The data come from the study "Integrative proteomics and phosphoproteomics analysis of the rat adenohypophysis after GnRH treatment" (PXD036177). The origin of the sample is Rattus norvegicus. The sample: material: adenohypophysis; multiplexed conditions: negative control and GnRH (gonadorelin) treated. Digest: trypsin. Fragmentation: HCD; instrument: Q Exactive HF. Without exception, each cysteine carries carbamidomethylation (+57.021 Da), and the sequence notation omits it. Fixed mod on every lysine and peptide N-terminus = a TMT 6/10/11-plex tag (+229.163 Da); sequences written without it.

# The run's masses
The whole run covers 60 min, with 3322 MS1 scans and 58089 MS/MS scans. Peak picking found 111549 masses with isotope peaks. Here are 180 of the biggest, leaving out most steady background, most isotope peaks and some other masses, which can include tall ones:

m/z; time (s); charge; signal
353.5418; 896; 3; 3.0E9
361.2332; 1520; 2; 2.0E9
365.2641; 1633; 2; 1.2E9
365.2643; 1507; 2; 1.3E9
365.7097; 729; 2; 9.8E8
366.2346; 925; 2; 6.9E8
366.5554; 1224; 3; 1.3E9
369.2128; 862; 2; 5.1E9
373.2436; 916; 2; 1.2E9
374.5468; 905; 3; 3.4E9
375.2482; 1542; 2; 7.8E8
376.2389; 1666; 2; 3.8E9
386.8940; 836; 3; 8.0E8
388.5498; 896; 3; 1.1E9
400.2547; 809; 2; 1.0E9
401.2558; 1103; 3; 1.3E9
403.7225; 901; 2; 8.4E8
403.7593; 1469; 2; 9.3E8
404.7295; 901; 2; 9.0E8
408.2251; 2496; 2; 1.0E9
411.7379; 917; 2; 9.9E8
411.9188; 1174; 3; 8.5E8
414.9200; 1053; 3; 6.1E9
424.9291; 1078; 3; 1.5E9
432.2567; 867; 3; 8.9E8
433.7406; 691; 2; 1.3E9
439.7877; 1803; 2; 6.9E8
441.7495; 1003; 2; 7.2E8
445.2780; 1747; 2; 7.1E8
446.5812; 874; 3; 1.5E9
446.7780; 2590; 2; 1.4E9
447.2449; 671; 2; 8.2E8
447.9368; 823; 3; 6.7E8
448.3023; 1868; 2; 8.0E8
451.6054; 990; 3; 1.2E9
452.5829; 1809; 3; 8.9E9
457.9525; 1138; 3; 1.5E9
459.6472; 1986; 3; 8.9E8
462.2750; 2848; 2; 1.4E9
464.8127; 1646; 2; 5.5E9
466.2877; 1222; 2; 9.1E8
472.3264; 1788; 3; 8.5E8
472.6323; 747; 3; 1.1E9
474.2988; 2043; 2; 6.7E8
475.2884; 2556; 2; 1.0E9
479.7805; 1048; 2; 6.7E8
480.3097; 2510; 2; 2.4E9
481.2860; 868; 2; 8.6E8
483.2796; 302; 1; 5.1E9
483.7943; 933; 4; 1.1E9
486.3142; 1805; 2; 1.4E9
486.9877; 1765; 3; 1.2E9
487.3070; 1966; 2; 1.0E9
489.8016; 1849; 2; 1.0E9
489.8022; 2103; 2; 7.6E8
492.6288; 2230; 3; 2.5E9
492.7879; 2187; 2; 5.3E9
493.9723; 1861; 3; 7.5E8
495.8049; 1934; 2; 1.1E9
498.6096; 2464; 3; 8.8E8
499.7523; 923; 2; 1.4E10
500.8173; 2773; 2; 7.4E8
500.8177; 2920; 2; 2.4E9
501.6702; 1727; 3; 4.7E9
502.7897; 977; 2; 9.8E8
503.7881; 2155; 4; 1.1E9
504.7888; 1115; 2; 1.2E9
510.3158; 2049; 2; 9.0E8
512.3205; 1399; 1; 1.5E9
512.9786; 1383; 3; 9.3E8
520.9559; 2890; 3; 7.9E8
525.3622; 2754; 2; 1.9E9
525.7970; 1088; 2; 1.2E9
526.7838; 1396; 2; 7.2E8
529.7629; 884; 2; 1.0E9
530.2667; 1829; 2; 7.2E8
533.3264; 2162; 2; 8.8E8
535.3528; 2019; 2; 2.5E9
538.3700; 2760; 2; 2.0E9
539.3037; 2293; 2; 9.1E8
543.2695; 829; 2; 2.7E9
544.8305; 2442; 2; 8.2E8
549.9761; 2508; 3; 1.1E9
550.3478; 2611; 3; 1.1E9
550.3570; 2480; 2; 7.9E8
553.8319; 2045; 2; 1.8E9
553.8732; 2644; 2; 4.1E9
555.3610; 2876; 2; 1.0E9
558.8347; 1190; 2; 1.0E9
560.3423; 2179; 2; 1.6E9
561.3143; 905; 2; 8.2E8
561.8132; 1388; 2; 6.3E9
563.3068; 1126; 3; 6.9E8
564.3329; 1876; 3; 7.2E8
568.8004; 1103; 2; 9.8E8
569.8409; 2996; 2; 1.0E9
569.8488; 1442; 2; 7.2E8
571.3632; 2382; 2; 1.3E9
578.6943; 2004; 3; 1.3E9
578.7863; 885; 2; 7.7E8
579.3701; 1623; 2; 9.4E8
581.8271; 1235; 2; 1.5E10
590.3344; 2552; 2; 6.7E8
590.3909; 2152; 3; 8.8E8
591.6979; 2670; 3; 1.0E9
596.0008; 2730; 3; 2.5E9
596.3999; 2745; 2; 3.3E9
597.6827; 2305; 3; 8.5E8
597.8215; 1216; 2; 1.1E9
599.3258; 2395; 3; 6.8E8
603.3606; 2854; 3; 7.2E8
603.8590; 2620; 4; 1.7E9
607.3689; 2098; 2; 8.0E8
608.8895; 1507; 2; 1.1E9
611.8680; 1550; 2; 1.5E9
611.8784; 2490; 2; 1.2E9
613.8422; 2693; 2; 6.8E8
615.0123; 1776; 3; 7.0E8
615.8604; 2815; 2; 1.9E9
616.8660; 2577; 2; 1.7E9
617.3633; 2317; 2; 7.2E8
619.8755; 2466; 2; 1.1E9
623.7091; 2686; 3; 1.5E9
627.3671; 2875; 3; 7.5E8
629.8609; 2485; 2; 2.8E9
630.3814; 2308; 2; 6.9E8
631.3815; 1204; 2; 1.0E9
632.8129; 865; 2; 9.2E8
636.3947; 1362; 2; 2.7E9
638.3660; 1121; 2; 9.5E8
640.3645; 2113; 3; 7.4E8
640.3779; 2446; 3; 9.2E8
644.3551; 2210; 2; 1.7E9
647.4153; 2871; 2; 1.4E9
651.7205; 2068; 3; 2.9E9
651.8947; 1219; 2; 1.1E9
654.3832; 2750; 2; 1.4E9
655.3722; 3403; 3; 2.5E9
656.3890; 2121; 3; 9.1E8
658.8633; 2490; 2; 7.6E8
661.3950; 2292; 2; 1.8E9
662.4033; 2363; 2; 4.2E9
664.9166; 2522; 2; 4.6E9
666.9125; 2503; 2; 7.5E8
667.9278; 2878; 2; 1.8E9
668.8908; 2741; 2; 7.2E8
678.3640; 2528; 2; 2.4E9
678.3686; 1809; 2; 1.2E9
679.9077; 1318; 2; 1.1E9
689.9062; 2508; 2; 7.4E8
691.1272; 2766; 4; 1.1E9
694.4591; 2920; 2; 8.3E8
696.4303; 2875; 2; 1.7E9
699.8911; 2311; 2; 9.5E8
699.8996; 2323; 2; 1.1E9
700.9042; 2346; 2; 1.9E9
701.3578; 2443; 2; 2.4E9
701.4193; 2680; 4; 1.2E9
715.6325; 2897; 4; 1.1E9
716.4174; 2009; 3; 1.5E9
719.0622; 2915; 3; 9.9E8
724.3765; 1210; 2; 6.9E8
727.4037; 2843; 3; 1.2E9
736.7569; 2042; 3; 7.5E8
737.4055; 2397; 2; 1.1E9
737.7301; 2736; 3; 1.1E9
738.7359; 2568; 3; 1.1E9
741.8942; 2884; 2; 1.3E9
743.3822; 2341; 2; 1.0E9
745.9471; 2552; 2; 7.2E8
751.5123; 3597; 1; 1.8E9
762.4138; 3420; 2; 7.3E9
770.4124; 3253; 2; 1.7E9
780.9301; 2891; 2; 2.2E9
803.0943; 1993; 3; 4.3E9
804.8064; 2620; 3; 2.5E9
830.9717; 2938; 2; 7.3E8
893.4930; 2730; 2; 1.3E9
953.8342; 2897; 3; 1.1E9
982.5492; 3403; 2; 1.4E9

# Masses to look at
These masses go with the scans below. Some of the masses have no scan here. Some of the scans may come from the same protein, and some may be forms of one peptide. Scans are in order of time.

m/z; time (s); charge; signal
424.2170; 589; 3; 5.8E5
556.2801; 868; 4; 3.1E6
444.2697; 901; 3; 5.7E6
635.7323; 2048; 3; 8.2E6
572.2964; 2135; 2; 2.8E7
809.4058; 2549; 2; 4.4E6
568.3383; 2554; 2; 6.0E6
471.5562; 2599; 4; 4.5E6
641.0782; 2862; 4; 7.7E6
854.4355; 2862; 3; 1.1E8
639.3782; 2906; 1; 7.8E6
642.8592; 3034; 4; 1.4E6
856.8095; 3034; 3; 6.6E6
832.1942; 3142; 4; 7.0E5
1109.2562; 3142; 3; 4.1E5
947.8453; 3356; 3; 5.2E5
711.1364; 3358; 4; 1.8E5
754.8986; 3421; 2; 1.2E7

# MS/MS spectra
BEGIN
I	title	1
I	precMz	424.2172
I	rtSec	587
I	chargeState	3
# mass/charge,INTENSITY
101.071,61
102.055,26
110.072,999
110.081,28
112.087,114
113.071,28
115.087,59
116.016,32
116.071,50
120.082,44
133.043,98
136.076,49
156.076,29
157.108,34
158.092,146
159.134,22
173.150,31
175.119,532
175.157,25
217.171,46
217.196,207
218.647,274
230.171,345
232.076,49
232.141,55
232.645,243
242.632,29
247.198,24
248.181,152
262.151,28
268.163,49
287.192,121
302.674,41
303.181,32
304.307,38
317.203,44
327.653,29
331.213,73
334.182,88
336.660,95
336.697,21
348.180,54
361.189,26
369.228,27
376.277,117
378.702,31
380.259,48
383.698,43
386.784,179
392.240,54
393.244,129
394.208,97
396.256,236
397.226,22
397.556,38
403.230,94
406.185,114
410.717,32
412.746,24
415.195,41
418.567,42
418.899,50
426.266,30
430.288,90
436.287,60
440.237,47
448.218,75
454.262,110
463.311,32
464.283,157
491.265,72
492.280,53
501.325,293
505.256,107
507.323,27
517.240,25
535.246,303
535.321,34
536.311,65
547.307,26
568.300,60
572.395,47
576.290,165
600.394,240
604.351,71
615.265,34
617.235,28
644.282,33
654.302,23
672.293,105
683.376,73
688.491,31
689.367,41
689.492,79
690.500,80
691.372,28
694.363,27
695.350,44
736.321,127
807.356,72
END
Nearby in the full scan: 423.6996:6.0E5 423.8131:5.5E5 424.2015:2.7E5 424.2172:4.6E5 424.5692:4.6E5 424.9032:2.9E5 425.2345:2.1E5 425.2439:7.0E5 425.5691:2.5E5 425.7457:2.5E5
Match: PHACAVCAR
Match confidence: 0.98
Close rivals: none found
Interpreted peaks: 110.072 (imm H), 112.087 (imm R-NH3), 133.043 (imm C(cam)), 157.108 (y1-H2O), 158.092 (y1-NH3), 175.119 (y1), 230.171 (tag ion), 232.645 (b2++), 268.163 (b3++), 348.180 (b4++), 383.698 (b5++), 406.185 (y3), 436.287 (a2), 464.283 (b2), 505.256 (y4), 507.323 (a3), 535.321 (b3), 576.290 (y5), 695.350 (b4), 736.321 (y6), 807.356 (y7)

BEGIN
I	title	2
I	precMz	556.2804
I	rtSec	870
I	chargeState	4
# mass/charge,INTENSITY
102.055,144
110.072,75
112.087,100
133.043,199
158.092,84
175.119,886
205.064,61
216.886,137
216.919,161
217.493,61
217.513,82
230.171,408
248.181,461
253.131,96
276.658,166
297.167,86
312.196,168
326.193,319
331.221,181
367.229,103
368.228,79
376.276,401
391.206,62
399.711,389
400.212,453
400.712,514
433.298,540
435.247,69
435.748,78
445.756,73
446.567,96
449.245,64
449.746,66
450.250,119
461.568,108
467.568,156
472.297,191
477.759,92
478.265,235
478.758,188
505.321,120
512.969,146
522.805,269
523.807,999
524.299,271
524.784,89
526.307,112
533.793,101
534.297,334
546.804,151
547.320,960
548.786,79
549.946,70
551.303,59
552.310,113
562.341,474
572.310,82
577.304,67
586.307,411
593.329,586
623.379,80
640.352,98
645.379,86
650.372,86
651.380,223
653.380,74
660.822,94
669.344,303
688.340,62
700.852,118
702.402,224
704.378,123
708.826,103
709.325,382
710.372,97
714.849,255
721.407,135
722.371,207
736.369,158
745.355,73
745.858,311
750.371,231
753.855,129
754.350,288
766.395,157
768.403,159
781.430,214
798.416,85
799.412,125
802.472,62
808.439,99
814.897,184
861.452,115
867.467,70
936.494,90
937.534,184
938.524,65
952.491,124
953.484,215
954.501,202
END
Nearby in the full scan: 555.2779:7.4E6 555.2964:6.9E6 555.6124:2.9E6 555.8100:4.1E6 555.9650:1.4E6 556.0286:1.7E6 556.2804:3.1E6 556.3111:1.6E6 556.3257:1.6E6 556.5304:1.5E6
Match: THTGERPYPCAECGK picked at isotope +1
Match confidence: 0.99
Close rivals: none found
Interpreted peaks: 102.055 (imm E), 110.072 (imm H), 112.087 (imm R-NH3), 133.043 (imm C(cam)), 230.171 (tag ion), 297.167 (y3++), 331.221 (b1), 376.276 (y1), 391.206 (b8+++), 433.298 (y2), 577.304 (b8-H2O++), 586.307 (b8++), 593.329 (y3), 714.849 (b10++), 722.371 (y4), 750.371 (b11++), 814.897 (b12++)

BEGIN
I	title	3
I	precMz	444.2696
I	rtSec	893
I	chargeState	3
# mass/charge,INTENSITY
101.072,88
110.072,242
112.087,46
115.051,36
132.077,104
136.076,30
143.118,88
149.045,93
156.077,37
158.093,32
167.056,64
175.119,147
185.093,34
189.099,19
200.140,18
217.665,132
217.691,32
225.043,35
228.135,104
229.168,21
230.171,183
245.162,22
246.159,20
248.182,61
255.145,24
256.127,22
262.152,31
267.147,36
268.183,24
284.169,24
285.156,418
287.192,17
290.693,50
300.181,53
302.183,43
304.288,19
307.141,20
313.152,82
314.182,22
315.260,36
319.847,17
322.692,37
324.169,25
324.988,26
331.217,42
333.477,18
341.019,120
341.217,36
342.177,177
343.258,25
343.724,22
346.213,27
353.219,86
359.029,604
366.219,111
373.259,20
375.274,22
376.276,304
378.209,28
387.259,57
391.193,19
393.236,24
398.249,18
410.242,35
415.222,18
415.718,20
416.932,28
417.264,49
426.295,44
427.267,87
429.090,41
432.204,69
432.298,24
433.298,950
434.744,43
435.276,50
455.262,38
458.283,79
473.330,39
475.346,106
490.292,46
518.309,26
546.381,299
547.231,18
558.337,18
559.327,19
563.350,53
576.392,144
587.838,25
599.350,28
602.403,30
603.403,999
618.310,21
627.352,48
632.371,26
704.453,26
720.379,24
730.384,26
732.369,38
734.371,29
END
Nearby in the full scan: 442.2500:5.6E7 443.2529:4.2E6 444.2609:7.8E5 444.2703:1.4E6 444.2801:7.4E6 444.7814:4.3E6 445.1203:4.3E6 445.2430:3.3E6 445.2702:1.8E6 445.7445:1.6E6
Match: IM[+15.9949]HQTVK
Match confidence: 0.90
Close rivals: none found
Interpreted peaks: 101.072 (imm Q), 110.072 (imm H), 230.171 (tag ion), 314.182 (b3++), 315.260 (a1), 343.258 (b1), 343.724 (y4-H2O++), 376.276 (y1), 378.209 (b4++), 426.295 (b2-CH4SO), 475.346 (y2), 490.292 (b2), 563.350 (b3-CH4SO), 576.392 (y3), 599.350 (a3), 627.352 (b3), 704.453 (y4)

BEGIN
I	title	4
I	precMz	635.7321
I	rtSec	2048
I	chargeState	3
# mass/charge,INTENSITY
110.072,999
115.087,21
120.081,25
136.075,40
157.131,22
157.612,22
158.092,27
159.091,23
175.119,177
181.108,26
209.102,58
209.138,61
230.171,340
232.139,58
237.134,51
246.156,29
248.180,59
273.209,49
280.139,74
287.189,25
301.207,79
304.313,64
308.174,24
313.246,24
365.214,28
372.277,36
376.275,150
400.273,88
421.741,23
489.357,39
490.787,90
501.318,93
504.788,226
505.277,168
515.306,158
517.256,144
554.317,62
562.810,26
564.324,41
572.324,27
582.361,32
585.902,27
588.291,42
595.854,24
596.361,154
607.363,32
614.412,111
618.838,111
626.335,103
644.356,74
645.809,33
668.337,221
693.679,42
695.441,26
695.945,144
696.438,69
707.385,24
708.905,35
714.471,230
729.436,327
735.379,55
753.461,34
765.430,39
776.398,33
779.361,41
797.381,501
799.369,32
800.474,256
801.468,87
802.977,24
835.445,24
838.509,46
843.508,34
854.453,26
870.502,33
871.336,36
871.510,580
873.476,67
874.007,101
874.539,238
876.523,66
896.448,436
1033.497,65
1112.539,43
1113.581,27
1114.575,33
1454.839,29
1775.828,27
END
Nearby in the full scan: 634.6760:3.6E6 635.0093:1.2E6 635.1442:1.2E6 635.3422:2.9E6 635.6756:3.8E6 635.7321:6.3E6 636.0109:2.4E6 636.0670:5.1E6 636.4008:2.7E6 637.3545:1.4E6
Match: AVDGYVKPQIK
Match confidence: 0.99
Close rivals: none found
Interpreted peaks: 136.075 (imm Y), 230.171 (tag ion), 273.209 (a1), 301.207 (b1), 372.277 (a2), 376.275 (y1), 400.273 (b2), 489.357 (y2), 515.306 (b3), 554.317 (b4-H2O), 572.324 (b4), 585.902 (y6++), 596.361 (b7++), 695.945 (y8++), 708.905 (b9++), 714.471 (y4), 735.379 (b5), 753.461 (y9++), 802.977 (y10++)

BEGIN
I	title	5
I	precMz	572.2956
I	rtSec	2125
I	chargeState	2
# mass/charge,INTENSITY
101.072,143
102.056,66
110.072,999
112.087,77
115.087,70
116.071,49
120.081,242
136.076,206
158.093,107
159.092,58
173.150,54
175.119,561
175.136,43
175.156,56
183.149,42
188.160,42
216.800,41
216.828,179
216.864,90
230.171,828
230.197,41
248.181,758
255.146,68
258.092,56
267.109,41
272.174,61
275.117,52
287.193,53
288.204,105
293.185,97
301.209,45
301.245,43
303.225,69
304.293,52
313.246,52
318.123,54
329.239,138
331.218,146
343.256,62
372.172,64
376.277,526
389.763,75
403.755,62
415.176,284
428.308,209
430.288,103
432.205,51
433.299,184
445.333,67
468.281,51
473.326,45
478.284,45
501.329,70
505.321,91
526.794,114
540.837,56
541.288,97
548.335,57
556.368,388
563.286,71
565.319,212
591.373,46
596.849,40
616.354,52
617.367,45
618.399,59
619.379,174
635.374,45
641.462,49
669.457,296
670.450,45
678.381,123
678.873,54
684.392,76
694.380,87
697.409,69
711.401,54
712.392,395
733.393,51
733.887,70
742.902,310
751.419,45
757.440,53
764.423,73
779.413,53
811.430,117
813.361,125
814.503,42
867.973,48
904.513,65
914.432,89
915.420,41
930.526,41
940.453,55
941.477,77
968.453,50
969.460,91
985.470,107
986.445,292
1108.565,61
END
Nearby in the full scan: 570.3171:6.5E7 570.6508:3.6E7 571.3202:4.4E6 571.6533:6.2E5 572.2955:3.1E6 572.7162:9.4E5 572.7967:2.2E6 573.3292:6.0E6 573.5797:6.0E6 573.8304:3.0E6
Match: TFSFPCR
Match confidence: 0.85
Close rivals: none found
Interpreted peaks: 112.087 (imm R-NH3), 120.081 (imm F), 158.093 (y1-NH3), 175.119 (y1), 230.171 (tag ion), 303.225 (a1), 318.123 (y2-NH3), 331.218 (b1), 415.176 (y3-NH3), 432.205 (y3), 478.284 (b2), 563.286 (p-H2O++), 565.319 (b3), 684.392 (a4), 694.380 (b4-H2O), 712.392 (b4), 813.361 (y6), 941.477 (a6), 969.460 (b6)

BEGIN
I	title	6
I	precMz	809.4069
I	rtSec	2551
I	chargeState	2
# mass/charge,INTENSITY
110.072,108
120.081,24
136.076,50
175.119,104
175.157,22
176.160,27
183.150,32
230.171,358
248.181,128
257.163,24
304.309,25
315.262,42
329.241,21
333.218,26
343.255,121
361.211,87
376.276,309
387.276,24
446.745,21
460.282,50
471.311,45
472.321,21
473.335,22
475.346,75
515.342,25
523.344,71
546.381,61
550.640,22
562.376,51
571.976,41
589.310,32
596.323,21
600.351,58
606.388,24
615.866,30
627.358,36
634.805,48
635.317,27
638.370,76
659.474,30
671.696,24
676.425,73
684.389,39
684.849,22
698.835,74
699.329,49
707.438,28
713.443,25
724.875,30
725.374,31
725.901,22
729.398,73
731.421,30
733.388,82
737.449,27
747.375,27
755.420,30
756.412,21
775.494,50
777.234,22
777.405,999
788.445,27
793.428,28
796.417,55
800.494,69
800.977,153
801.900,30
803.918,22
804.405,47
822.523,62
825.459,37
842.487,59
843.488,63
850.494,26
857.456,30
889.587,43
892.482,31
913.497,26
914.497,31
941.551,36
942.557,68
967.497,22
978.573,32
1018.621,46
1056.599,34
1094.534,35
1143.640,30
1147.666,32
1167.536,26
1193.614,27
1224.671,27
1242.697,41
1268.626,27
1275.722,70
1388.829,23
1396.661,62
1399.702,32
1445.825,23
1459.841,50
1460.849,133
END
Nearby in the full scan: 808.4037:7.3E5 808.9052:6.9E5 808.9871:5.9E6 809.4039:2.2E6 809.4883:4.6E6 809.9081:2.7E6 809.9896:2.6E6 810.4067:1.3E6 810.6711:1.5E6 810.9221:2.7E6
Match: MVSGM[+15.9949]YMGELVR
Match confidence: 0.50
Close rivals: MVSGMYM[+15.9949]GELVR (0.40)
The fragments leave the site open.
Interpreted peaks, assuming the first: 136.076 (imm Y), 175.119 (y1), 230.171 (tag ion), 257.163 (y2-NH3), 333.218 (a1), 361.211 (b1), 387.276 (y3), 460.282 (b2), 777.405 (p-CH4SO++), 1094.534 (y10-CH4SO), 1167.536 (b9-CH4SO)
Apparently also in the isolation window: LQEEIVNSVK, charge 2, m/z 808.99; its peaks: 376.276 (y1), 471.311 (b2), 475.346 (y2), 562.376 (y3), 600.351 (b3), 729.398 (b4), 842.487 (b5), 941.551 (b6)

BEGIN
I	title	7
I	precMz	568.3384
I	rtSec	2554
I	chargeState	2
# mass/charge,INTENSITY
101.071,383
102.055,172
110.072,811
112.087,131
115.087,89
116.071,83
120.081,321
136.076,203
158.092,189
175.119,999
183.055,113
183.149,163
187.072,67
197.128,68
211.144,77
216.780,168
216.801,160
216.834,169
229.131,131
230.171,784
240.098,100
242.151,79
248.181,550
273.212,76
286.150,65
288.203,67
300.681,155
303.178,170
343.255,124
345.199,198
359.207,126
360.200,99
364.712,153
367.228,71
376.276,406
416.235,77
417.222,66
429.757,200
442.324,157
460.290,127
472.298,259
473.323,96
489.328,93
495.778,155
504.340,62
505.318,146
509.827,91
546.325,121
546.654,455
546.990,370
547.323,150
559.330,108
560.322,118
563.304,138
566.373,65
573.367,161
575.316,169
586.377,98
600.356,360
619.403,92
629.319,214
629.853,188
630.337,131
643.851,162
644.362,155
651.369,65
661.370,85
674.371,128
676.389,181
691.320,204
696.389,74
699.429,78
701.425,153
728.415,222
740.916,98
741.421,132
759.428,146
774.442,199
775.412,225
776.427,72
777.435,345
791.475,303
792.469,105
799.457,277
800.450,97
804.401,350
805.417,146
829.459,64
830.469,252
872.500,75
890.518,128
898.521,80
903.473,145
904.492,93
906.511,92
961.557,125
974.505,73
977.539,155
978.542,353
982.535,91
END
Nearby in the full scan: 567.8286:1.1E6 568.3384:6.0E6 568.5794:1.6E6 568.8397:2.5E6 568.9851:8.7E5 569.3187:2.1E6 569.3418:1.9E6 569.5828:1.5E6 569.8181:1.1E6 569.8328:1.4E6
Match: DAFLTLAR
Match confidence: 0.99
Close rivals: none found
Interpreted peaks: 112.087 (imm R-NH3), 120.081 (imm F), 158.092 (y1-NH3), 175.119 (y1), 229.131 (y2-NH3), 230.171 (tag ion), 345.199 (b1), 416.235 (b2), 460.290 (y4), 559.330 (p-H2O++), 563.304 (b3), 573.367 (y5), 676.389 (b4), 759.428 (b5-H2O), 777.435 (b5), 791.475 (y7), 872.500 (b6-H2O), 890.518 (b6), 961.557 (b7)

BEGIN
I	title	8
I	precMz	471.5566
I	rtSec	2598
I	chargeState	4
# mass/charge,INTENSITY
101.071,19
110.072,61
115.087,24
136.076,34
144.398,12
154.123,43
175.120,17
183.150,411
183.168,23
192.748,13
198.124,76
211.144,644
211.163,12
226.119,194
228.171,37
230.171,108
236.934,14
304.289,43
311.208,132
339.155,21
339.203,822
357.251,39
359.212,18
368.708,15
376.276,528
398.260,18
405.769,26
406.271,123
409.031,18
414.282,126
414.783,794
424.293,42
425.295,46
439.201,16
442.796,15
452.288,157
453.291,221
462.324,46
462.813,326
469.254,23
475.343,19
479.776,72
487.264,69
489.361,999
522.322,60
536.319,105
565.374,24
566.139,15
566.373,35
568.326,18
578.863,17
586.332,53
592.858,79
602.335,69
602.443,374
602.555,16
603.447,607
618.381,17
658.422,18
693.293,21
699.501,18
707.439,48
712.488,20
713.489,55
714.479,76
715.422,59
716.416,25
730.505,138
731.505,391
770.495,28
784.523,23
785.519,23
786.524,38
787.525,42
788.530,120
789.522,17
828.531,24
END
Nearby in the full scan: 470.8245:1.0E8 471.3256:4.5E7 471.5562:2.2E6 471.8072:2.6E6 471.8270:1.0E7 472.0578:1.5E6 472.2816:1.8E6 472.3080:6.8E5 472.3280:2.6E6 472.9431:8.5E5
Match: GIGIHHGGLLPILK
Match confidence: 0.80
Close rivals: none found
Interpreted peaks: 110.072 (imm H), 230.171 (tag ion), 376.276 (y1), 479.776 (b8++), 489.361 (y2), 536.319 (b9++), 592.858 (b10++), 602.443 (y3), 699.501 (y4), 707.439 (b5)

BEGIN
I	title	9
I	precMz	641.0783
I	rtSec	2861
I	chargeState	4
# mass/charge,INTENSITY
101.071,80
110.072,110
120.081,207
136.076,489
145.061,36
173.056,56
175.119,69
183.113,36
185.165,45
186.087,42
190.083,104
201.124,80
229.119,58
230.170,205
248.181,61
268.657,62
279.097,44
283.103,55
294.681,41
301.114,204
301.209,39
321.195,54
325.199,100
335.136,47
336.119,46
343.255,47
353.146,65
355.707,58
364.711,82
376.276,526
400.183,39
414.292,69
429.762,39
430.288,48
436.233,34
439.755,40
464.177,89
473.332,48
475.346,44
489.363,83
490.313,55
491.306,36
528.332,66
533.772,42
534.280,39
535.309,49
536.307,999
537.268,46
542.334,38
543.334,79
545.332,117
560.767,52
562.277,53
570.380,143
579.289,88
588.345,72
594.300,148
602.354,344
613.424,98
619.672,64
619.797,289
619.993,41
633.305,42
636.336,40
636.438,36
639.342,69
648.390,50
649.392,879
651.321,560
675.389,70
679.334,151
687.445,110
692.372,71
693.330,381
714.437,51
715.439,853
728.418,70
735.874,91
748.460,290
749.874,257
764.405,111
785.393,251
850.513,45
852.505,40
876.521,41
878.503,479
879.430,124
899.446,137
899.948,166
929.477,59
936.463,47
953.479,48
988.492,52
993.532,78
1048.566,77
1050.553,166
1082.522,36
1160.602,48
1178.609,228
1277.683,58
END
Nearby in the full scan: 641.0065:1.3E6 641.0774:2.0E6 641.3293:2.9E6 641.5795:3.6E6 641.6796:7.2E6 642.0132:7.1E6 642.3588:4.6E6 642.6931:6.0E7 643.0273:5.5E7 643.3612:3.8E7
Match: SIPDGTEHGDFLALDLGGTNFR
Match confidence: 0.99
Close rivals: none found
Interpreted peaks: 110.072 (imm H), 120.081 (imm F), 175.119 (y1), 230.170 (tag ion), 430.288 (b2), 436.233 (y3), 533.772 (b8++), 562.277 (b9++), 594.300 (y5), 619.797 (b10++), 633.305 (y6-H2O), 651.321 (y6), 693.330 (b11++), 749.874 (b12++), 764.405 (y7), 785.393 (b13++), 879.430 (y8), 899.446 (b15++), 899.948 (b15++ isotope), 929.477 (b7)

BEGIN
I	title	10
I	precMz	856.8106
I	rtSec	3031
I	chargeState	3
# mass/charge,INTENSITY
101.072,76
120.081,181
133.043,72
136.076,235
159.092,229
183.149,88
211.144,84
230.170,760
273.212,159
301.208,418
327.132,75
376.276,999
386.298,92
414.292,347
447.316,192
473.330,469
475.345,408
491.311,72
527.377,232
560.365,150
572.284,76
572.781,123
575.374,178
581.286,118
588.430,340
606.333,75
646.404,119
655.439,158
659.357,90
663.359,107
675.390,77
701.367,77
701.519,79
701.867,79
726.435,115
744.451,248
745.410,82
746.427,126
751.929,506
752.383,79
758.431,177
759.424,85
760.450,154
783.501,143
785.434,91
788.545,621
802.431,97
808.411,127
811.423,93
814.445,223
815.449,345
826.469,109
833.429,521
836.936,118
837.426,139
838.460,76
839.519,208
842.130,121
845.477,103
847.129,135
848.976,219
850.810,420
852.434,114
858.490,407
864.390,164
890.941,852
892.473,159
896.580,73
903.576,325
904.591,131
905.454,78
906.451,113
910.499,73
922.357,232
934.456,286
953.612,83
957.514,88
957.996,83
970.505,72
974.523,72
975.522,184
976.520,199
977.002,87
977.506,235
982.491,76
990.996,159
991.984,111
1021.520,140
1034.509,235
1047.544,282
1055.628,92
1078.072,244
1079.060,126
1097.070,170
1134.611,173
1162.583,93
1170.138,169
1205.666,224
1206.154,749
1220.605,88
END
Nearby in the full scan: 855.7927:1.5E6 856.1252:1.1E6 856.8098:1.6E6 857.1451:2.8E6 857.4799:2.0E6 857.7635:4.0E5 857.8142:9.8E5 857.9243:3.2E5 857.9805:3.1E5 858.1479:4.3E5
Match: AILQQLGLNSTCDDSILVK, carrying a sodium ion in place of a proton (+21.982 Da) at an undetermined site
Match confidence: 0.90
Close rivals: none found
Interpreted peaks: 101.072 (imm Q), 133.043 (imm C(cam)), 230.170 (tag ion), 273.212 (a1), 301.208 (b1), 376.276 (y1), 386.298 (a2), 414.292 (b2), 475.345 (y2), 527.377 (b3), 588.430 (y3), 655.439 (b4), 701.519 (y4), 783.501 (b5), 788.545 (y5), 808.411 (y12++), 836.936 (y13++), 850.810 (p-H2O+++), 896.580 (b6), 903.576 (y6), 953.612 (b7), 1021.520 (y16++), 1078.072 (y17++), 1134.611 (y18++)

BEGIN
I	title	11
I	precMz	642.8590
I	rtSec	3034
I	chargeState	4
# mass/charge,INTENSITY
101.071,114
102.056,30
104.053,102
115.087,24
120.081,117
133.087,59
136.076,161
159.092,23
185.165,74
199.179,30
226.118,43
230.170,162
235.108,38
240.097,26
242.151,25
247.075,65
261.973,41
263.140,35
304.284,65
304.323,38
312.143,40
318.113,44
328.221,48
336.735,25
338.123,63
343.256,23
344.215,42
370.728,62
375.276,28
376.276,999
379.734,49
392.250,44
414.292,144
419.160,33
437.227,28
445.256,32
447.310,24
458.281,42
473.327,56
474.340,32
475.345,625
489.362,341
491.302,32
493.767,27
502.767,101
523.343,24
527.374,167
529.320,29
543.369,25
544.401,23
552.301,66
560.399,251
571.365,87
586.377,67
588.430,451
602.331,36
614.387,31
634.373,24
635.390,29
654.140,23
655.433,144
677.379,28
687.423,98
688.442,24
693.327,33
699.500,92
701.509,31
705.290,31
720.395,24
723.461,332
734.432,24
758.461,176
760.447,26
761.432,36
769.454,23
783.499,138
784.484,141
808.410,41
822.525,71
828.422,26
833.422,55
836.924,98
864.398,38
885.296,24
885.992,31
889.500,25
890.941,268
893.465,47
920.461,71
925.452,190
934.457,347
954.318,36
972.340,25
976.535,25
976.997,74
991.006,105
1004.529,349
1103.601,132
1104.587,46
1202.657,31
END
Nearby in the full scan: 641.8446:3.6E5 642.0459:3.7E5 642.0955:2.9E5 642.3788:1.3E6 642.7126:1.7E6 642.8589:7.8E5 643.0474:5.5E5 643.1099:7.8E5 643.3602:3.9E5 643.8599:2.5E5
The same neutral mass as scan 10, in a different charge state and at about the same time. Recurring here: scan 10's b4, b5, y1, y2, y3, y4, y12++ and y13++.
Match: AILQQLGLNSTCDDSILVK plus a sodium ion in place of a proton (+21.982 Da), site not determined
Match confidence: 0.90
Close rivals: none found
Interpreted peaks: 101.071 (imm Q), 230.170 (tag ion), 376.276 (y1), 414.292 (b2), 475.345 (y2), 527.374 (b3), 588.430 (y3), 655.433 (b4), 701.509 (y4), 783.499 (b5), 808.410 (y12++), 836.924 (y13++), 893.465 (y14++)

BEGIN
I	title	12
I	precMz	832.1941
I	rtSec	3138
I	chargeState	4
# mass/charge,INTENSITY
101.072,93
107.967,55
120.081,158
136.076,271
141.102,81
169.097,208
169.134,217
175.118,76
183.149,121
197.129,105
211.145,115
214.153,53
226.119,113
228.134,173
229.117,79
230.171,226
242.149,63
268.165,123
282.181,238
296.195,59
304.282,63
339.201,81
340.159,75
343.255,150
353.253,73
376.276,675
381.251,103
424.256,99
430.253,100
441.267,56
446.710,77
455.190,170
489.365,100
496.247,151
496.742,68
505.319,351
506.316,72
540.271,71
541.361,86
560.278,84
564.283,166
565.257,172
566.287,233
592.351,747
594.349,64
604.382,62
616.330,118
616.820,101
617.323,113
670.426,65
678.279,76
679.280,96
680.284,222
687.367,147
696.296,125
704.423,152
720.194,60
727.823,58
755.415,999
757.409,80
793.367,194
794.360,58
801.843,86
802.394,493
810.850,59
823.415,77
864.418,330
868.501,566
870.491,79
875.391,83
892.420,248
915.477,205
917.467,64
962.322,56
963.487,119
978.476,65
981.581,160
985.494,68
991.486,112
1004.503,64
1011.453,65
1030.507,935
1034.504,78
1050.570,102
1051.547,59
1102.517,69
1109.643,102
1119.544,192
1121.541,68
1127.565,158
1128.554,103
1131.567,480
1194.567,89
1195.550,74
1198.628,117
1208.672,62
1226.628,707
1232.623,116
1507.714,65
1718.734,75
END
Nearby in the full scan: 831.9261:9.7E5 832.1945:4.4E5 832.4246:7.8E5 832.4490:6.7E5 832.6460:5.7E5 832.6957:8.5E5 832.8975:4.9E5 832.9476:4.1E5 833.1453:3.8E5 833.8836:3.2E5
Match: AEWADIDPVPQNDGPSPVVQIIYSEK
Match confidence: 0.99
Close rivals: none found
Interpreted peaks: 101.072 (imm Q), 136.076 (imm Y), 169.134 (int PV-CO), 197.129 (int PV), 214.153 (int QI-CO), 226.119 (int PQ), 228.134 (int VQ), 229.117 (int DI), 230.171 (tag ion), 242.149 (int QI), 296.195 (int PVV), 340.159 (int PQN), 376.276 (y1), 424.256 (int PVVQ), 430.253 (b2), 455.190 (int PQND), 505.319 (y2), 592.351 (y3), 616.330 (b3), 687.367 (b4), 755.415 (y4), 802.394 (b5), 868.501 (y5), 915.477 (b6), 981.581 (y6), 1030.507 (b7), 1050.570 (y17++), 1109.643 (y7), 1127.565 (b8), 1198.628 (a9), 1226.628 (b9)

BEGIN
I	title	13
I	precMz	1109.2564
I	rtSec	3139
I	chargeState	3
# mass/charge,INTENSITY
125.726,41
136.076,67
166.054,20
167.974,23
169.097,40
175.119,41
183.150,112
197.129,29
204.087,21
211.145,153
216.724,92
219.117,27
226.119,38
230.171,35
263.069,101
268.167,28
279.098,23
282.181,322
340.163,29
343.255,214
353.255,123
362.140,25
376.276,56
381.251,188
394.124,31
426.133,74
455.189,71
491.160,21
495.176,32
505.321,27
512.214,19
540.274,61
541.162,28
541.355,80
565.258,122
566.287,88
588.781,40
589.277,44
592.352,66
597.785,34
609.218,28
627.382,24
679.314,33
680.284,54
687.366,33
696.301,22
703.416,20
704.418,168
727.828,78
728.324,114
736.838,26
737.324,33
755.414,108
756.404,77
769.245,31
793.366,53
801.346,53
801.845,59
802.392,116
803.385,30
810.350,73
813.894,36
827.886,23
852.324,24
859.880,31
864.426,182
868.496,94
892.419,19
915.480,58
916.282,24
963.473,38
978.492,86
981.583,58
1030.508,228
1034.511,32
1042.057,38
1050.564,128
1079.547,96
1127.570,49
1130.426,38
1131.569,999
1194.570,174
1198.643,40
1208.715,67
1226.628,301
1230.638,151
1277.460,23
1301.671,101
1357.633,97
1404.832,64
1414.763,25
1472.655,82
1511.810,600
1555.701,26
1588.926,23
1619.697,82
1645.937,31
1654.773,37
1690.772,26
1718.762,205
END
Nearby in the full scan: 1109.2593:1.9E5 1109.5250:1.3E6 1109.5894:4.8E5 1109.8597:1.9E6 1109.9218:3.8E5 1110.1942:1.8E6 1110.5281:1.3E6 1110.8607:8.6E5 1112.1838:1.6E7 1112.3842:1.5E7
The same neutral mass as scan 12, in a different charge state and at about the same time. Recurring here: that scan's b9, y1, y2, y3, y4, y5, y6 and y17++.
Match: AEWADIDPVPQNDGPSPVVQIIYSEK
Match confidence: 0.99
Close rivals: none found
Interpreted peaks: 136.076 (imm Y), 230.171 (tag ion), 376.276 (y1), 505.321 (y2), 592.352 (y3), 687.366 (b4), 755.414 (y4), 802.392 (b5), 868.496 (y5), 915.480 (b6), 981.583 (y6), 1030.508 (b7), 1042.057 (y17-NH3++), 1050.564 (y17++), 1127.570 (b8), 1208.715 (y8), 1226.628 (b9), 1404.832 (y10), 1588.926 (y12), 1645.937 (y13)

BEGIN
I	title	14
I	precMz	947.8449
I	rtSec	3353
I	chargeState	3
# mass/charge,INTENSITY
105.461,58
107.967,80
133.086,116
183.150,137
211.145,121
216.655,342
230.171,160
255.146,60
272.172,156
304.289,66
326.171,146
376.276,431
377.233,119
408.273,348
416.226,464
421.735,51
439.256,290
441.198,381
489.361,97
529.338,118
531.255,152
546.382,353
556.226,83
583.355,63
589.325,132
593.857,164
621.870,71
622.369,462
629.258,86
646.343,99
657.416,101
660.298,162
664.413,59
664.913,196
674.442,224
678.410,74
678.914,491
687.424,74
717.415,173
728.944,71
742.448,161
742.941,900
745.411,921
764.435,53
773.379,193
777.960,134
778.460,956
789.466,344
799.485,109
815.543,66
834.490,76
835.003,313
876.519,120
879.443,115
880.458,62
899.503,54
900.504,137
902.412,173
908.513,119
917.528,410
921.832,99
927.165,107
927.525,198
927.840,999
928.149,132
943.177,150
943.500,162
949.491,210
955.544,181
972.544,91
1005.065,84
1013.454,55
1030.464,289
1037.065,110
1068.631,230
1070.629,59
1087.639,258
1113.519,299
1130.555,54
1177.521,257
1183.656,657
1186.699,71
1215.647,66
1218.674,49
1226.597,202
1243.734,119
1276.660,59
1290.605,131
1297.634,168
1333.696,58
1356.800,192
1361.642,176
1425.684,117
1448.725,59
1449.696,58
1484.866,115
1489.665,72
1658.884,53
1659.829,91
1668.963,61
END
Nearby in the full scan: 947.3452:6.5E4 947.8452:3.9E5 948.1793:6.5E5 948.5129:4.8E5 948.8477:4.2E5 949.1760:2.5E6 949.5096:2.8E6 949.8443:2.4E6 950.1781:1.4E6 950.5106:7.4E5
Match: FPDGVPLLDPIDDMGIQDQGLK
Match confidence: 0.99
Close rivals: none found
Interpreted peaks: 230.171 (tag ion), 326.171 (int LDP), 376.276 (y1), 439.256 (int PLLD), 441.198 (int DPID), 489.361 (y2), 546.382 (y3), 589.325 (b3), 629.258 (int PIDDMG), 646.343 (b4), 657.416 (y4-NH3), 674.442 (y4), 717.415 (a5), 745.411 (b5), 789.466 (y5), 900.504 (y6-NH3), 917.528 (y6), 955.544 (b7), 1068.631 (b8), 1087.639 (y8), 1183.656 (b9), 1218.674 (y9), 1333.696 (y10), 1448.725 (y11)

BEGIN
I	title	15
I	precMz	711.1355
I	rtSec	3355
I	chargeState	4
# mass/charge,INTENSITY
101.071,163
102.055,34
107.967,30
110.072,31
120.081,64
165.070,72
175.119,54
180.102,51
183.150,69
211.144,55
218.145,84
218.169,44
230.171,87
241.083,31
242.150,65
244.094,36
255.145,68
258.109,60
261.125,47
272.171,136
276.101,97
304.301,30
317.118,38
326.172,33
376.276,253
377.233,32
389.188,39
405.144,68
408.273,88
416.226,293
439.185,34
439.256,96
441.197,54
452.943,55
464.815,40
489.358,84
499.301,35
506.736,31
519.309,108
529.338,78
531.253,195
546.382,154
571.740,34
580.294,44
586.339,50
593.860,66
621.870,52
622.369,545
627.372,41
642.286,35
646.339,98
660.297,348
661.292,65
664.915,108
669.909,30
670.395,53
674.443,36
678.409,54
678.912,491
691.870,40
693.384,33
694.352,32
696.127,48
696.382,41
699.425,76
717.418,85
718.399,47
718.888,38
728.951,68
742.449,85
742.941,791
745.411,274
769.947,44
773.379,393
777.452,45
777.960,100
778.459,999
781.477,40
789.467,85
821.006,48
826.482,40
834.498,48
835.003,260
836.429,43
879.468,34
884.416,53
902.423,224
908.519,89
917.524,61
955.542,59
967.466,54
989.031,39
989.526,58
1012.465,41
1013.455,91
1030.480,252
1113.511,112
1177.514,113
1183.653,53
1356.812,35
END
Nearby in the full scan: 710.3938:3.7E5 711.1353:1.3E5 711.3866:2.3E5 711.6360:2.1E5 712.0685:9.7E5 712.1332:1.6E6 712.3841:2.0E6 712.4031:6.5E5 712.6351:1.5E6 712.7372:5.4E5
Same neutral mass as scan 14, in a different charge state and at about the same time. Shared peaks include that scan's b7, b9, y1, y2, y3, y4, y5 and y6.
Match: FPDGVPLLDPIDDMGIQDQGLK
Match confidence: 0.90
Close rivals: none found
Interpreted peaks: 101.071 (imm Q), 120.081 (imm F), 230.171 (tag ion), 376.276 (y1), 377.233 (b1), 489.358 (y2), 546.382 (y3), 646.339 (b4), 674.443 (y4), 745.411 (b5), 789.467 (y5), 917.524 (y6), 955.542 (b7), 1183.653 (b9)
Apparently also in the isolation window: LKDLEEGIQALM[+15.9949]QELEDGSPR, charge 4, m/z 712.13; its peaks: 175.119 (y1), 272.171 (y2), 416.226 (y4), 531.253 (y5), 660.297 (y6), 773.379 (y7), 902.423 (y8), 1030.480 (y9), 1177.514 (y10), 1356.812 (b8)

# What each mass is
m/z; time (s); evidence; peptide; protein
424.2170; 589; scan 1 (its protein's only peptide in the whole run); PHACAVCAR; Znf467 (rests on one peptide)
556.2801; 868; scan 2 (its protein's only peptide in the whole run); THTGERPYPCAECGK picked at isotope +1; Znf467 (rests on one peptide)
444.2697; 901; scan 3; IM[+15.9949]HQTVK; Hk1
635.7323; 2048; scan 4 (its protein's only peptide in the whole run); AVDGYVKPQIK; Stat5a (rests on one peptide)
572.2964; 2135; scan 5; TFSFPCR; Hk1
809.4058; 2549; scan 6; MVSGM[+15.9949]YMGELVR (site uncertain); Hk1
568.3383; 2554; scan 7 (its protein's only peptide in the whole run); DAFLTLAR; Crebbp (rests on one peptide)
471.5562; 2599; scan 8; GIGIHHGGLLPILK (uncertain); Mtrex, if the peptide is right
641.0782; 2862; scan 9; SIPDGTEHGDFLALDLGGTNFR; Hk1
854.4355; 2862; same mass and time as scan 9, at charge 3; SIPDGTEHGDFLALDLGGTNFR; Hk1
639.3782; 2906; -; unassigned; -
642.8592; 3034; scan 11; AILQQLGLNSTCDDSILVK and a sodium ion in place of a proton (+21.982 Da), position not fixed by the fragments; Hk1
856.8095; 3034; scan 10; AILQQLGLNSTCDDSILVK with a sodium ion in place of a proton (+21.982 Da); the site is not settled; Hk1
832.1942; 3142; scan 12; AEWADIDPVPQNDGPSPVVQIIYSEK; Fnta
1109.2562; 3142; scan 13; AEWADIDPVPQNDGPSPVVQIIYSEK; Fnta
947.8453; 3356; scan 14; FPDGVPLLDPIDDMGIQDQGLK; Mtrex
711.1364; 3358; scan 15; FPDGVPLLDPIDDMGIQDQGLK; Mtrex
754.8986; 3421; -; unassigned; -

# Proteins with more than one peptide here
- Scans 1 and 2: 2 peptides of Zinc finger protein 467 (Znf467, Q5RJR4). These scans cover residues 237-251 and 513-521 of its 594 residues.
- Scans 3, 5, 6, 9, 10 and 11: 5 peptides of Hexokinase-1 (Hk1, P05708). These scans cover residues 153-159, 296-307, 518-539, 802-820 and 874-880 of its 918 residues.